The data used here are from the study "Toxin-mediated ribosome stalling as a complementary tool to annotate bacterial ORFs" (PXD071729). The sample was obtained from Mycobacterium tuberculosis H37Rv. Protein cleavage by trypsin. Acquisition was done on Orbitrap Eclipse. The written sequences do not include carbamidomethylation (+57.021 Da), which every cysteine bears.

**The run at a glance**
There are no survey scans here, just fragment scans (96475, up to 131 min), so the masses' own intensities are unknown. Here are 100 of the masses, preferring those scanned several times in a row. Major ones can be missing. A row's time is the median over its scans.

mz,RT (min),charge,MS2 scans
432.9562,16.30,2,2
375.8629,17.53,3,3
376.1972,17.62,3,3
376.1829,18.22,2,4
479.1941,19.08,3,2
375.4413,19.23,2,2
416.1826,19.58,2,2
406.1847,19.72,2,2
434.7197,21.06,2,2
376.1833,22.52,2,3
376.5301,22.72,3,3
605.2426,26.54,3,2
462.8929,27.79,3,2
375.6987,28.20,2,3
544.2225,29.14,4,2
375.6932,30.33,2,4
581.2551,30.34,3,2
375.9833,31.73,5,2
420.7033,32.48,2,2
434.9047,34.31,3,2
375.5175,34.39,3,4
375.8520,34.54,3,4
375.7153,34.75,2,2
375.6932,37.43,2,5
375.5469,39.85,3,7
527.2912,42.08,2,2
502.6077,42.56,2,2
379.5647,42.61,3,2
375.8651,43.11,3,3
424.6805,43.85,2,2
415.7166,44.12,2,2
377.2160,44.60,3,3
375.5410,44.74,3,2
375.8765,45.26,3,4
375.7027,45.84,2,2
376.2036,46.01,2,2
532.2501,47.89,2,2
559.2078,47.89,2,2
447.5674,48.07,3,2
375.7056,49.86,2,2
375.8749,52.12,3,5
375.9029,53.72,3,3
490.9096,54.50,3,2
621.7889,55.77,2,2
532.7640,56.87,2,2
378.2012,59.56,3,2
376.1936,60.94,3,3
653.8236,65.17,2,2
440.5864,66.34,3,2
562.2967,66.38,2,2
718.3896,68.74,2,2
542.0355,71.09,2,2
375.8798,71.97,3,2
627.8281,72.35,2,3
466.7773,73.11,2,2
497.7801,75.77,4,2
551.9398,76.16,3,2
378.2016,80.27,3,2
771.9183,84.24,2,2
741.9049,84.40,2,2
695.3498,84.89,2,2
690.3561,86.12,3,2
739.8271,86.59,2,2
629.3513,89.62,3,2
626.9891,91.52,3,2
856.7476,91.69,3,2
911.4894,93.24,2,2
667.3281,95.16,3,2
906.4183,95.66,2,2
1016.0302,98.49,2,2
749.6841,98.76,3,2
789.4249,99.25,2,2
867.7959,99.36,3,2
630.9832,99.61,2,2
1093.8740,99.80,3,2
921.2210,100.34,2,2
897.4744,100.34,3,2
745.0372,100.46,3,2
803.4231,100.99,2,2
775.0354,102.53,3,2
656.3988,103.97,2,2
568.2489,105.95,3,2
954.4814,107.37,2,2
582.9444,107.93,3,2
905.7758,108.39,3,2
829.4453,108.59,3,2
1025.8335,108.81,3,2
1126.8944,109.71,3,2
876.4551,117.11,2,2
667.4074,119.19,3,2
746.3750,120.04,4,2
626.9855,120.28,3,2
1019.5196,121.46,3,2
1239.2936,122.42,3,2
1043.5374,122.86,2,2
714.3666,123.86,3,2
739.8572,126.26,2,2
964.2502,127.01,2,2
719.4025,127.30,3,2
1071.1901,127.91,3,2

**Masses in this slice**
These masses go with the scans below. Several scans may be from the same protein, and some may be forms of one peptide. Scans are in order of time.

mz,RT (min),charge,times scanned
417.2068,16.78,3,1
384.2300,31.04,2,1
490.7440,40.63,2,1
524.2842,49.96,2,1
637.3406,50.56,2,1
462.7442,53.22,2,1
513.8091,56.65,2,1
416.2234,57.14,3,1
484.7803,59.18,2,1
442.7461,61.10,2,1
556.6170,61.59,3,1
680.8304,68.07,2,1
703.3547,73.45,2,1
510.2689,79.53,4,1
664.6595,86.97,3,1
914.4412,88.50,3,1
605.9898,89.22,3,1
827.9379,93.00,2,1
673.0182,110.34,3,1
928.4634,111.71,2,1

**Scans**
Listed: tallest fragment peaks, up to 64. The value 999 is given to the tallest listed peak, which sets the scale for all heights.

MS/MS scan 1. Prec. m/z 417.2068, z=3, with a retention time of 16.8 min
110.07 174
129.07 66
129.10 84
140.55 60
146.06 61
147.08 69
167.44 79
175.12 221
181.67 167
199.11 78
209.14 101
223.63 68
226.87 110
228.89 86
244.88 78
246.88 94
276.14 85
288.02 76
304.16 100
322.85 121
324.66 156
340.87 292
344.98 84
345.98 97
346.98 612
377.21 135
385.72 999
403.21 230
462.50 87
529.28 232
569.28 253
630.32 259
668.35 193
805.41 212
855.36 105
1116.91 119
Rank 1: SSNGVHVQHER 99%
Interpreted peaks:
110.07 imm. H
147.08 a2
175.12 y1
276.14 y4-H2O++
304.16 y2
403.21 y6++
529.28 y9-H2O++
569.28 y4
668.35 y5
805.41 y6

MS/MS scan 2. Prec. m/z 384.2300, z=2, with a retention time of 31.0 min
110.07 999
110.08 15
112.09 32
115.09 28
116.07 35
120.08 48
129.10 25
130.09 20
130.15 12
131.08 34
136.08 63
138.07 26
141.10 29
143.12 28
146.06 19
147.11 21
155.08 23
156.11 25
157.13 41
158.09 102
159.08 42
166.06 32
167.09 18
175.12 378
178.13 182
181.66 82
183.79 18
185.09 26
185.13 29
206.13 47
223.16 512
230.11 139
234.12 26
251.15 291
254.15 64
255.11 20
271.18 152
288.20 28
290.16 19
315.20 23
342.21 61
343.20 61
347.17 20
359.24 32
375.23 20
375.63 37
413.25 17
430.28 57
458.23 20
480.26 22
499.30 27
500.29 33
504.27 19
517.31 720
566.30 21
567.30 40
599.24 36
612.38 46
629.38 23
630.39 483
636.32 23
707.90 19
Rank 1: HLSAALR 99%
Interpreted peaks:
110.07 imm. H
112.09 imm. R-NH3
131.08 int. SA-CO
157.13 int. AL-CO
158.09 y1-NH3
159.08 int. SA
175.12 y1
185.13 int. AL
223.16 a2
230.11 int. SAA
251.15 b2
271.18 y2-NH3
288.20 y2
342.21 y3-NH3
343.20 int. LSAA
359.24 y3
375.23 prec-H2O++
413.25 y4-NH3
430.28 y4
480.26 b5
499.30 y5-H2O
500.29 y5-NH3
517.31 y5
612.38 y6-H2O
630.39 y6

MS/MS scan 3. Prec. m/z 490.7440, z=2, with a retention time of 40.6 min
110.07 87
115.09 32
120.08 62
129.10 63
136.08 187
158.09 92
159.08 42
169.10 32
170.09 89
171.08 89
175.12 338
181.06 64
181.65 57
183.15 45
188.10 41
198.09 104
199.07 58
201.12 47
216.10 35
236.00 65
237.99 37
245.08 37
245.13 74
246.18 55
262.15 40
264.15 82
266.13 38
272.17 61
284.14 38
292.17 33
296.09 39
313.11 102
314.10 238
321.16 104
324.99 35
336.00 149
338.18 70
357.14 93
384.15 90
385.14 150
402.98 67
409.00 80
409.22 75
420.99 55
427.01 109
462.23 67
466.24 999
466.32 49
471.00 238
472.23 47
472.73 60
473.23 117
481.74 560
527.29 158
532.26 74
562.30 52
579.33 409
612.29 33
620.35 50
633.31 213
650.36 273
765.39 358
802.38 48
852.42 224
Rank 1: QSDALGAYR 99%
Interpreted peaks:
136.08 imm. Y
158.09 y1-NH3
175.12 y1
188.10 a2
198.09 b2-H2O
199.07 b2-NH3
216.10 b2
313.11 b3-H2O
314.10 b3-NH3
321.16 y2-NH3
338.18 y2
384.15 b4-H2O
385.14 b4-NH3
409.22 y3
466.24 y4
481.74 prec-H2O++
562.30 y5-NH3
579.33 y5
650.36 y6
765.39 y7
852.42 y8
Looks chimeric with: AGHAFQQVTGYHR (3+, m/z 491.25): b3 266.13, y4 532.26, b6 612.29, y5 633.31

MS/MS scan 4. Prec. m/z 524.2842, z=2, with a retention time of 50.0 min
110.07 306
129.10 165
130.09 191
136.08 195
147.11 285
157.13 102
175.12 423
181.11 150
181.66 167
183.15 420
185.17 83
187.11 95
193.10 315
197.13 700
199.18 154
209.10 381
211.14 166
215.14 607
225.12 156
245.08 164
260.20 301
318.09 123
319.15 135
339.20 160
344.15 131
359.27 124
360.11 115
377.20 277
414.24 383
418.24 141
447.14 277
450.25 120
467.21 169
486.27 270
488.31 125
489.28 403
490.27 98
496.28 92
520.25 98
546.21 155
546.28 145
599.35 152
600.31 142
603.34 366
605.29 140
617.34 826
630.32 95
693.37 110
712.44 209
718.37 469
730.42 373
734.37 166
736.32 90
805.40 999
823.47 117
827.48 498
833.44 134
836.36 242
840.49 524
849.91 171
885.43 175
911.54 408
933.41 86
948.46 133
Rank 1: GYPLQAAATR 99%
Interpreted peaks:
136.08 imm. Y
175.12 y1
193.10 a2
339.20 int. PLQ
414.24 y8++
418.24 y4
489.28 y5
600.31 y6-NH3
617.34 y6
630.32 b6
730.42 y7
827.48 y8
Looks chimeric with: ELSDDEVIK (2+, m/z 524.26): y1 147.11, y2 260.20, y3 359.27, y4 488.31, y5 603.34, y6 718.37, y7 805.40

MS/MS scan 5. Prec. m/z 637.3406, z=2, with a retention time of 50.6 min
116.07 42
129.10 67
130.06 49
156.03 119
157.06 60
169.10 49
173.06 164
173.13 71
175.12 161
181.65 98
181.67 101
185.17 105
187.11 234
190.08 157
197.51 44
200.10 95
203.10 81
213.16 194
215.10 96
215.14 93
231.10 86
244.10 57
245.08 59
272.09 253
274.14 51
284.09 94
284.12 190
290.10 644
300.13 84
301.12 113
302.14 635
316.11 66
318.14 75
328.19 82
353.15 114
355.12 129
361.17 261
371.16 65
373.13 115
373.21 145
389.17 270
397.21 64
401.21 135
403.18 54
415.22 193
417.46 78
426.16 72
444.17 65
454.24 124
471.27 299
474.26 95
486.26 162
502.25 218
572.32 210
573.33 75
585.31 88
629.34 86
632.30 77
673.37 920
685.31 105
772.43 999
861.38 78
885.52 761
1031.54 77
Rank 1: SSDVLVTTPAQR 99%
Interpreted peaks:
157.06 b2-H2O
175.12 y1
185.17 int. VL-CO
187.11 int. DV-CO
200.10 int. AQ
203.10 int. TT
213.16 int. VL
215.10 int. DV
272.09 b3-H2O
284.12 int. SDV-H2O
290.10 b3
302.14 int. SDV
328.19 int. DVL
361.17 a4
371.16 b4-H2O
389.17 b4
415.22 int. SDVL
454.24 y4-NH3
471.27 y4
502.25 b5
572.32 y5
585.31 y11-NH3++
673.37 y6
772.43 y7
885.52 y8

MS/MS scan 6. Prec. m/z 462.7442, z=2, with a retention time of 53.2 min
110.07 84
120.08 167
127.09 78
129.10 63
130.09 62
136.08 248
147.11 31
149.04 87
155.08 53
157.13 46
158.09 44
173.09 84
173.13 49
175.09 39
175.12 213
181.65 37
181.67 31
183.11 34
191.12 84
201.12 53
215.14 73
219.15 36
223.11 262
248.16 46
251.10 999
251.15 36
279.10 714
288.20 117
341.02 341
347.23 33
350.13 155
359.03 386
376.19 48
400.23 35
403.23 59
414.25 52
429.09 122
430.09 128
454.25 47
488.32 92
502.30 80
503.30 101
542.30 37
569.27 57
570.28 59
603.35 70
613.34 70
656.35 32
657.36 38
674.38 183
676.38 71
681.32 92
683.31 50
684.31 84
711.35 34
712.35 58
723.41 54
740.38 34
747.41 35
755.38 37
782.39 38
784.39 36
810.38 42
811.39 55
Rank 1: SYADLTVR 99%
Interpreted peaks:
136.08 imm. Y
158.09 y1-NH3
175.12 y1
223.11 a2
251.10 b2
350.13 int. YAD
488.32 y4
657.36 y6-NH3
674.38 y6

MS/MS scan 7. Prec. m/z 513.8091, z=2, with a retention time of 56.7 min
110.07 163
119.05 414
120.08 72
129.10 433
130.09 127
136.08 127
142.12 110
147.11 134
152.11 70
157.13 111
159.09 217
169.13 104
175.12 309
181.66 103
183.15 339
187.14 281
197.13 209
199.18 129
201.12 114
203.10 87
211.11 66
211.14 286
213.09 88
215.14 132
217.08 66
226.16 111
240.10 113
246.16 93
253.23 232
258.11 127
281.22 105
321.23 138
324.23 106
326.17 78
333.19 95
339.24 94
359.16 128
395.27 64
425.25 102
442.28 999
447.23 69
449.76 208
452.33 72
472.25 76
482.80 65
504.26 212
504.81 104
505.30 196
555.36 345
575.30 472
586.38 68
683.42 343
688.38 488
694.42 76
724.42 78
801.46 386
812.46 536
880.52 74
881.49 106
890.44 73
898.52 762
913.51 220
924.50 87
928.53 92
Rank 1: KPLIAGNWK 99%
Interpreted peaks:
129.10 y1-H2O
130.09 y1-NH3
147.11 y1
159.09 imm. W
226.16 b2
321.23 b3-H2O
324.23 int. PLI
333.19 y2
339.24 b3
395.27 int. PLIA
447.23 y3
449.76 y8++
452.33 b4
504.26 y4
504.81 prec-H2O++
505.30 prec-NH3++
575.30 y5
688.38 y6
694.42 b7
801.46 y7
880.52 b8
881.49 y8-NH3
898.52 y8
Looks chimeric with: LTEQLPVAR (2+, m/z 513.80): y1 175.12, b2 215.14, y2 246.16, y4 442.28, b4 472.25, y5 555.36, y6 683.42, y7 812.46

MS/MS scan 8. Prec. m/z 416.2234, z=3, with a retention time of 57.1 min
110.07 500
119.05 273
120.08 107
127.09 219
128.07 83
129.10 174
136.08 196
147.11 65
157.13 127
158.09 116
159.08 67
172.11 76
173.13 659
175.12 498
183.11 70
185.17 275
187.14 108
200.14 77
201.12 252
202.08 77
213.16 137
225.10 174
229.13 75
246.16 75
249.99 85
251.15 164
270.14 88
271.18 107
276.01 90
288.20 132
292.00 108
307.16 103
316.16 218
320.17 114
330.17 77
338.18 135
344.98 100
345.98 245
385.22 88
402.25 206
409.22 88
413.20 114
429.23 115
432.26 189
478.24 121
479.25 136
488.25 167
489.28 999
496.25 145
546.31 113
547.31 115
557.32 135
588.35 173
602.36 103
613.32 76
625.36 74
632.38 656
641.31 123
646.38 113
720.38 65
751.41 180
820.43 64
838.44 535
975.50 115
Rank 1: ASIHSYVSNLR 99%
Interpreted peaks:
110.07 imm. H
136.08 imm. Y
158.09 y1-NH3
159.08 b2
173.13 int. SI-CO
175.12 y1
183.11 int. SI-H2O
201.12 int. SI
202.08 int. SN
225.10 int. HS
251.15 int. IH
271.18 y2-NH3
288.20 y2
320.17 int. SIH-H2O
338.18 int. SIH
385.22 y3-NH3
402.25 y3
409.22 b4
478.24 b5-H2O
479.25 y8-H2O++
488.25 y8++
489.28 y4
496.25 b5
588.35 y5
641.31 b6-H2O
751.41 y6
820.43 y7-H2O
838.44 y7
975.50 y8

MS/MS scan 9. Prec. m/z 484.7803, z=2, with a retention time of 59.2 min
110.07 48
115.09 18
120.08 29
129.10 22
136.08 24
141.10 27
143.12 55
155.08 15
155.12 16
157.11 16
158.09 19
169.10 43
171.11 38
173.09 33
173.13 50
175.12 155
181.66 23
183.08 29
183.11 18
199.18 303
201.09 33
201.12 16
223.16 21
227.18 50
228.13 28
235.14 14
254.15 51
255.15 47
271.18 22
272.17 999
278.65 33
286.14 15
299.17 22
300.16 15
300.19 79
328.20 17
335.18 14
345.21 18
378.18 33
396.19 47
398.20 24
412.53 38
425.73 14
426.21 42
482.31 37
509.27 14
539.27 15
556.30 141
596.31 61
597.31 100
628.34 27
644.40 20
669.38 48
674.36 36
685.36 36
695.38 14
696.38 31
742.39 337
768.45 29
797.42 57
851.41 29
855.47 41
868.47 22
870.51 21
Rank 1: LLGGAGIDPR 99%
Interpreted peaks:
143.12 int. LG-CO
157.11 y1-H2O
158.09 y1-NH3
171.11 int. LG
175.12 y1
199.18 a2
227.18 b2
228.13 int. LGG
255.15 y2-NH3
272.17 y2
286.14 int. GID
299.17 int. LGGA
628.34 y6
685.36 y7
742.39 y8
855.47 y9
Looks chimeric with: EAVLPFHR (2+, m/z 484.77): b2 201.09, b3 300.16, y4 556.30, y5 669.38, y6 768.45

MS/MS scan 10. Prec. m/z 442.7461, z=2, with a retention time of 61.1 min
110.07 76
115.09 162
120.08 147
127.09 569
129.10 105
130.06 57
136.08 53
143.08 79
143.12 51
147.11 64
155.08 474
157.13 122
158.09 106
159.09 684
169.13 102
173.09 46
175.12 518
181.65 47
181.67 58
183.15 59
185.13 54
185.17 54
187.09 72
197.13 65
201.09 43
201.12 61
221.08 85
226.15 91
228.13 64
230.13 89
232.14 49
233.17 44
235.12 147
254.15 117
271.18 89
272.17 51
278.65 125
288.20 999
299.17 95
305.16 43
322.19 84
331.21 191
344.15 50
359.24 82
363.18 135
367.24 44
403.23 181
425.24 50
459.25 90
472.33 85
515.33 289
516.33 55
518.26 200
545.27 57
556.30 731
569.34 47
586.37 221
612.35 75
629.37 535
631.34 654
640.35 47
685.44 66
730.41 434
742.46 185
Rank 1: GPVLDDLR 99%
Interpreted peaks:
127.09 a2
155.08 b2
158.09 y1-NH3
169.13 int. PV-CO
175.12 y1
197.13 int. PV
226.15 a3
254.15 b3
271.18 y2-NH3
288.20 y2
344.15 int. LDD
367.24 b4
403.23 y3
518.26 y4
631.34 y5
730.41 y6
Looks chimeric with: AALNALGVR (2+, m/z 442.77): b2 143.08, y3 331.21, y5 515.33, y6 629.37, y7 742.46

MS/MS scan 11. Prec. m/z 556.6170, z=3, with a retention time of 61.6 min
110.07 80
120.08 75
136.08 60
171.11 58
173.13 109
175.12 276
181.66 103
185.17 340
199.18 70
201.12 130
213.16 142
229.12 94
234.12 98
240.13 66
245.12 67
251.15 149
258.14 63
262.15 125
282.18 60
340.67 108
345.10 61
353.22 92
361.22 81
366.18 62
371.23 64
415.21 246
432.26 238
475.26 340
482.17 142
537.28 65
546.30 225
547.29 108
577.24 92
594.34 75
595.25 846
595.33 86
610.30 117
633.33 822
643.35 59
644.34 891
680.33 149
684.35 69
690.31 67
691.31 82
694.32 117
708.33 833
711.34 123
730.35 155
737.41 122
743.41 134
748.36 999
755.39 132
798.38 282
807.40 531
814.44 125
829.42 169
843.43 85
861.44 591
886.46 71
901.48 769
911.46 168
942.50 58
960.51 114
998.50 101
Rank 1: LHDNDIVLDSANVSR 99%
Interpreted peaks:
110.07 imm. H
175.12 y1
201.12 int. DI-CO
229.12 int. DI
245.12 y2-NH3
251.15 b2
262.15 y2
345.10 int. DND
361.22 y3
366.18 b3
475.26 y4
482.17 int. HDND
546.30 y5
577.24 b5-H2O
595.25 b5
633.33 y6
680.33 a6
691.31 b6-NH3
708.33 b6
730.35 y7-H2O
748.36 y7
807.40 b7
843.43 y8-H2O
861.44 y8
942.50 y9-H2O
960.51 y9
Looks chimeric with: VLSAVPDSGLR (2+, m/z 557.32): b2 213.16, b4 371.23, y4 432.26, y5 547.29, y6 644.34, y7 743.41, y8 814.44, y9 901.48

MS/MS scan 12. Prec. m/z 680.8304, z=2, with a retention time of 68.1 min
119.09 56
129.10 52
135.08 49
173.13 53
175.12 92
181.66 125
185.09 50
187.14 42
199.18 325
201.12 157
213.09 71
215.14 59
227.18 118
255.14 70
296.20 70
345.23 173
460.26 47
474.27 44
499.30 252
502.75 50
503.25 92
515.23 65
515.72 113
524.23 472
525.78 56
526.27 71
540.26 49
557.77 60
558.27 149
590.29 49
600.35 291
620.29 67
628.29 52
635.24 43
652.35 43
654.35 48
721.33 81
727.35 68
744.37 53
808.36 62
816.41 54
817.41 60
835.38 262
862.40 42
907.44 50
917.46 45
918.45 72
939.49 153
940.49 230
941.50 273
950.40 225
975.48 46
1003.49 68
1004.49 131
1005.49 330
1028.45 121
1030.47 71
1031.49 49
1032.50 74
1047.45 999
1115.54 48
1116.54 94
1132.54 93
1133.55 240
Rank 1: LSIPDNTCDLGR 99%
Interpreted peaks:
173.13 a2
175.12 y1
201.12 b2
296.20 b3-H2O
345.23 y3
460.26 y4
515.23 y9-H2O++
515.72 y9-NH3++
524.23 y9++
620.29 y5
721.33 y6
835.38 y7
950.40 y8
1047.45 y9

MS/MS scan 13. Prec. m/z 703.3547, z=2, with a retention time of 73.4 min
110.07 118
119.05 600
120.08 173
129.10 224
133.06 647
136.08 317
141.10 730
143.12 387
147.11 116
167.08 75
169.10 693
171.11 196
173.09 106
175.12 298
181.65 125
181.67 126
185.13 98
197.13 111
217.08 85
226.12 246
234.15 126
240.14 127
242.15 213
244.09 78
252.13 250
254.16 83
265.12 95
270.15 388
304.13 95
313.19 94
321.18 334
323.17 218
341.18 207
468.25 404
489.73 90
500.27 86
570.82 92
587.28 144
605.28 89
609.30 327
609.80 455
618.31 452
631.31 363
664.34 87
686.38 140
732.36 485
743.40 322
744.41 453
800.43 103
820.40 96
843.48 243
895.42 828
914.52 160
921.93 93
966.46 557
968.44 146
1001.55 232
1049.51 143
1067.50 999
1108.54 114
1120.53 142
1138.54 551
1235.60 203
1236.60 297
Rank 1: VAPATAYTYFSSK 99%
Interpreted peaks:
120.08 imm. F
129.10 y1-H2O
136.08 imm. Y
141.10 int. AP-CO
143.12 a2
147.11 y1
169.10 int. AP
171.11 b2
173.09 int. AT
234.15 y2
240.14 int. APA
252.13 int. PAT-H2O
265.12 int. YT
270.15 int. PAT
321.18 y3
341.18 int. APAT
468.25 y4
609.30 y11-H2O++
609.80 y11-H2O++ M+1
618.31 y11++
631.31 y5
732.36 y6
895.42 y7
966.46 y8
1049.51 y9-H2O
1067.50 y9
1120.53 y10-H2O
1138.54 y10
1235.60 y11
1236.60 y11 M+1

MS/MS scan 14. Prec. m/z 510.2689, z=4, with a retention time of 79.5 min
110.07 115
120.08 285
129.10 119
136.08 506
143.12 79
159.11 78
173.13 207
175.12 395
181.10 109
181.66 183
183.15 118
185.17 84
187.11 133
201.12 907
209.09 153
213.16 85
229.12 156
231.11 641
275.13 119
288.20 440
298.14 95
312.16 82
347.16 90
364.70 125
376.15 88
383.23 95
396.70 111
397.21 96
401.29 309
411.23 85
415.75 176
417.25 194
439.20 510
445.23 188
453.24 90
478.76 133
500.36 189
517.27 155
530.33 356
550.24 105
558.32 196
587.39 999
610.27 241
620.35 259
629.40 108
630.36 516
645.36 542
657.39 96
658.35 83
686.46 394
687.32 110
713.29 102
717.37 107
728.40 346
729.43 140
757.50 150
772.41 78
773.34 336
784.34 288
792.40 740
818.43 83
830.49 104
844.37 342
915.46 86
Rank 1: HHAVIVDTGTNYVINDLR picked at isotope +1 99%
Interpreted peaks:
110.07 imm. H
136.08 imm. Y
175.12 y1
275.13 b2
288.20 y2
445.23 b4
517.27 y4
558.32 b5
630.36 y5
657.39 b6
729.43 y6
772.41 b7

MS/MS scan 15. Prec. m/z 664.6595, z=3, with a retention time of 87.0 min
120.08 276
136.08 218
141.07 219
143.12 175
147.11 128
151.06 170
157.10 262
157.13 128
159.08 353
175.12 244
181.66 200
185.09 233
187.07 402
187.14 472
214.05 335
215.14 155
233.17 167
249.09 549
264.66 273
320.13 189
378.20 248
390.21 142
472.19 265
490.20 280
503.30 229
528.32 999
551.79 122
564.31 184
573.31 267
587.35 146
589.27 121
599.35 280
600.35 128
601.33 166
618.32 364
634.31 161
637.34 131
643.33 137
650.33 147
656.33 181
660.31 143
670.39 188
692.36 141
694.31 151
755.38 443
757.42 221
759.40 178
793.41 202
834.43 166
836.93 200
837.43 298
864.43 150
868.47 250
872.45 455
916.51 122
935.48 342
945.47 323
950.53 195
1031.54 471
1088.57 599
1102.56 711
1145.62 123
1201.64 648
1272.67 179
Rank 1: TM[Oxidation]ASGQQAVAYLHDIASGR 99%
Interpreted peaks:
136.08 imm. Y
175.12 y1
185.09 b2-CH4SO
249.09 b2
320.13 b3
378.20 y7++
390.21 y4
503.30 y5
551.79 y10++
601.33 y11++
618.32 y6
692.36 y13-NH3++
755.38 y7
793.41 y15++
836.93 y16++
837.43 y16++ M+1
868.47 y8
872.45 y17++
1031.54 y9
1102.56 y10
1201.64 y11
1272.67 y12
Looks chimeric with: LDTVHTVIAVGEGDTTPLR (3+, m/z 665.36): y5 587.35, y7 759.40, y9 945.47, b9 950.53

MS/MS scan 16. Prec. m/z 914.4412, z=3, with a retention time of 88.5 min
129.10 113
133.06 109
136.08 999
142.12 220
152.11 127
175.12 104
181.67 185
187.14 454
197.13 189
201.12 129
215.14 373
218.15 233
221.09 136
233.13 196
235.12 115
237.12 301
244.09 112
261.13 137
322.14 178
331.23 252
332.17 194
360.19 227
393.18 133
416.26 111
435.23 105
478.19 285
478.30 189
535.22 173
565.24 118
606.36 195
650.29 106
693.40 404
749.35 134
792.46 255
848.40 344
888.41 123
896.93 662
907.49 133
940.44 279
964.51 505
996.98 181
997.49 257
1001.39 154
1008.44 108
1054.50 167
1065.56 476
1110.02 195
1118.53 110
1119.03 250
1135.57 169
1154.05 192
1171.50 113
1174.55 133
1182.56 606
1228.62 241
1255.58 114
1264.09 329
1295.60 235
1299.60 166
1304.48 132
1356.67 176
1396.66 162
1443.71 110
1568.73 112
Rank 1: LTYGAQDLSPHDSGAYTGDVSGAFLAK 99%
Interpreted peaks:
129.10 y1-H2O
136.08 imm. Y
187.14 a2
197.13 b2-H2O
201.12 y2-NH3
215.14 b2
218.15 y2
221.09 int. YG
235.12 int. PH
244.09 int. QD
322.14 int. TYG
331.23 y3
360.19 b3-H2O
393.18 int. TYGA
435.23 b4
478.30 y4
565.24 int. PHDSGA
606.36 y6
693.40 y7
749.35 b7
792.46 y8
848.40 y17++
888.41 y18-NH3++
896.93 y18++
907.49 y9
940.44 y19++
964.51 y10
996.98 y20++
997.49 y20++ M+1
1054.50 y21++
1065.56 y11
1110.02 y22-NH3++
1118.53 y22++
1119.03 y22++ M+1
1154.05 y23++
1182.56 y24++
1228.62 y12
1255.58 y25-NH3++
1264.09 y25++
1356.67 y14
1443.71 y15

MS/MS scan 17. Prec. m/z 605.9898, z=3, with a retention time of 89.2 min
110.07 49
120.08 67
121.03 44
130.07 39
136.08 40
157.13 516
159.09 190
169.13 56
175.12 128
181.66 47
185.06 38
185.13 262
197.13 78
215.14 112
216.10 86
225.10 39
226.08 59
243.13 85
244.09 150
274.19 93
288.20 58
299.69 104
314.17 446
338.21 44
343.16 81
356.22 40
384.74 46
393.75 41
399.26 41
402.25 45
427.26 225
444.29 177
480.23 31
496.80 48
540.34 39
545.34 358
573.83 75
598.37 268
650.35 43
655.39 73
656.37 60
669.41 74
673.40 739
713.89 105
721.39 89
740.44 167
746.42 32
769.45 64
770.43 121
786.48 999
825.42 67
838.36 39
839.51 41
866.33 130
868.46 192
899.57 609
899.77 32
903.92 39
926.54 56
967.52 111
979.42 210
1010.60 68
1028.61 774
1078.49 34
Rank 1: HGLTPIVCIGEHLDVR 50%
Interpreted peaks:
110.07 imm. H
175.12 y1
243.13 y4-NH3++
274.19 y2
825.42 y7
Looks chimeric with: AIEILQTGVIR (2+, m/z 606.87): b2 185.13, y2 288.20, b3 314.17, b4 427.26, y4 444.29, b5 540.34, y5 545.34, y6 673.40, y7 786.48, y8 899.57, y9 1028.61

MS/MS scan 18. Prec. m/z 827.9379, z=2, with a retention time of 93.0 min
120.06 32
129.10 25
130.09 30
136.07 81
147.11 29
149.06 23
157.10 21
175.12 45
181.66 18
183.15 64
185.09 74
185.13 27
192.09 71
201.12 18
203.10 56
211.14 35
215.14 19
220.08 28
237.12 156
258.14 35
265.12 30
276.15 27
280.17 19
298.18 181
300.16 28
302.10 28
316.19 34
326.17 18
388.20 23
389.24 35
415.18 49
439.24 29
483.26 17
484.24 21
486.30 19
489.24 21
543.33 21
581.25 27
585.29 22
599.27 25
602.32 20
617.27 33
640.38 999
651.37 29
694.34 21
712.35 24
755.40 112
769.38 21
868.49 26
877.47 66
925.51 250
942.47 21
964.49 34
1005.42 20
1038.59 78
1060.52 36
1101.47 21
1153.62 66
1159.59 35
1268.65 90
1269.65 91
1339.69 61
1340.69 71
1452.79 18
Rank 1: TTLADDLGIDPGPTLR 99%
Interpreted peaks:
175.12 y1
185.09 b2-H2O
185.13 int. LA
203.10 b2
215.14 int. TL
298.18 b3-H2O
300.16 int. LAD
302.10 int. ADD
316.19 b3
326.17 int. IDP
415.18 int. LADD
484.24 b5-H2O
486.30 y4
543.33 y5
599.27 b6-H2O
617.27 b6
640.38 y6
712.35 b7-H2O
755.40 y7
769.38 b8-H2O
868.49 y8
925.51 y9
1038.59 y10
1153.62 y11
1268.65 y12
1269.65 y12 M+1
1339.69 y13
1340.69 y13 M+1
1452.79 y14

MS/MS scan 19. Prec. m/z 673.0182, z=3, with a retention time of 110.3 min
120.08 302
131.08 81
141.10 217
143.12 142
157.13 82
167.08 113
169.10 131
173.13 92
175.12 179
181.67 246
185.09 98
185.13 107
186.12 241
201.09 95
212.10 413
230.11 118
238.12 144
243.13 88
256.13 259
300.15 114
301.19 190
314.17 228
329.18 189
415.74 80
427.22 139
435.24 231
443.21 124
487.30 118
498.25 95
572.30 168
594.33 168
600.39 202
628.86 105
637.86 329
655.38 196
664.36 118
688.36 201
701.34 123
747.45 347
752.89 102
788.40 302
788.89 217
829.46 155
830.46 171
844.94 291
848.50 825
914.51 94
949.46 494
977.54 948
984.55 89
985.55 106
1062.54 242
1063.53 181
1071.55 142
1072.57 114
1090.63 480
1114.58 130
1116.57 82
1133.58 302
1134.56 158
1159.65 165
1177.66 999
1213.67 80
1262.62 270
Rank 1: ASAVIAELEALTFEHPYR 99%
Interpreted peaks:
120.08 imm. F
131.08 a2
175.12 y1
212.10 b3-H2O
230.11 b3
301.19 a4
314.17 int. IAE
329.18 b4
435.24 y3
443.21 int. AELE
572.30 y4
688.36 y11++
701.34 y5
752.89 y12++
788.40 y13++
844.94 y14++
949.46 y7
1062.54 y8
1133.58 y9
1262.62 y10

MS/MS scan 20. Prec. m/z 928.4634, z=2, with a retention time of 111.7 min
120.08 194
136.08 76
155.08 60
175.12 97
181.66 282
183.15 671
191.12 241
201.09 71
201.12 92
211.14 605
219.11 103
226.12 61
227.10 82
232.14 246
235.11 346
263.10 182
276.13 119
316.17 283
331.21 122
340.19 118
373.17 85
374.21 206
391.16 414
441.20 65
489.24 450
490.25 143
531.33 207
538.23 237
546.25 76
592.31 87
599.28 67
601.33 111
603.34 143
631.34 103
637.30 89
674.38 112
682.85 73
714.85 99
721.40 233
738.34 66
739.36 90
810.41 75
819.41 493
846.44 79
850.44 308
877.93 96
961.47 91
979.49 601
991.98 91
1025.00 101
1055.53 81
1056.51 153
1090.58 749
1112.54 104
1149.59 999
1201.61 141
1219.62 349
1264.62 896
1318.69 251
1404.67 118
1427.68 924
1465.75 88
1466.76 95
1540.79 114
Rank 1: DFQFVEPFATALVEDK 99%
Interpreted peaks:
120.08 imm. F
235.11 a2
263.10 b2
316.17 int. PFA
373.17 y3-H2O
391.16 b3
490.25 y4
538.23 b4
601.33 int. PFATAL
603.34 y5
637.30 b5
674.38 y6
1090.58 y10
1201.61 y11-H2O
1219.62 y11
1318.69 y12
1465.75 b13
1466.76 b13 M+1

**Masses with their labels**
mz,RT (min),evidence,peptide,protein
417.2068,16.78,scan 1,SSNGVHVQHER,embR
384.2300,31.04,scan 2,HLSAALR,embR
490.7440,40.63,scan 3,QSDALGAYR,embR
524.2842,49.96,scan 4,GYPLQAAATR,embR
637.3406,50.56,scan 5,SSDVLVTTPAQR,Rv0767c
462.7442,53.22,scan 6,SYADLTVR,Rv0767c
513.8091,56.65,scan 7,KPLIAGNWK,tpiA
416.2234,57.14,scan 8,ASIHSYVSNLR,embR
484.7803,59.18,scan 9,LLGGAGIDPR,embR
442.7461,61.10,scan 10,GPVLDDLR,embR
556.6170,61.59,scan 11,LHDNDIVLDSANVSR,embR
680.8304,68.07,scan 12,LSIPDNTCDLGR,embR
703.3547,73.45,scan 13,VAPATAYTYFSSK,Rv0767c
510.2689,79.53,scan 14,HHAVIVDTGTNYVINDLR picked at isotope +1,embR
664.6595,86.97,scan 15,TM[Oxidation]ASGQQAVAYLHDIASGR,embR
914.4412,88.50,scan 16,LTYGAQDLSPHDSGAYTGDVSGAFLAK,tpiA
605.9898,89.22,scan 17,HGLTPIVCIGEHLDVR (uncertain),"tpiA, if the peptide is right"
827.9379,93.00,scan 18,TTLADDLGIDPGPTLR,embR
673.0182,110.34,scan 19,ASAVIAELEALTFEHPYR,embR
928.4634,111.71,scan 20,DFQFVEPFATALVEDK,embR

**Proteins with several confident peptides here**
- Scans 1, 2, 3, 4, 8, 9, 10, 11, 12, 14, 15, 18, 19 and 20: 14 peptides of Transcriptional regulatory protein EmbR (embR, P9WGJ9). These scans cover residues 70-80, 82-91, 103-114, 137-143, 147-170, 187-204, 221-229, 233-248, 281-309 and 313-356 of its 388 residues.
- Scans 5, 6 and 13: 3 peptides of Uncharacterized HTH-type transcriptional regulator Rv0767c (Rv0767c, P9WMD7). These scans cover residues 2-13, 47-54 and 62-74 of its 213 residues.
- Scans 7 and 16: 2 peptides of Triosephosphate isomerase (tpiA, P9WG43). These scans cover residues 4-12 and 64-90 of its 261 residues. Scan 17 may belong here too.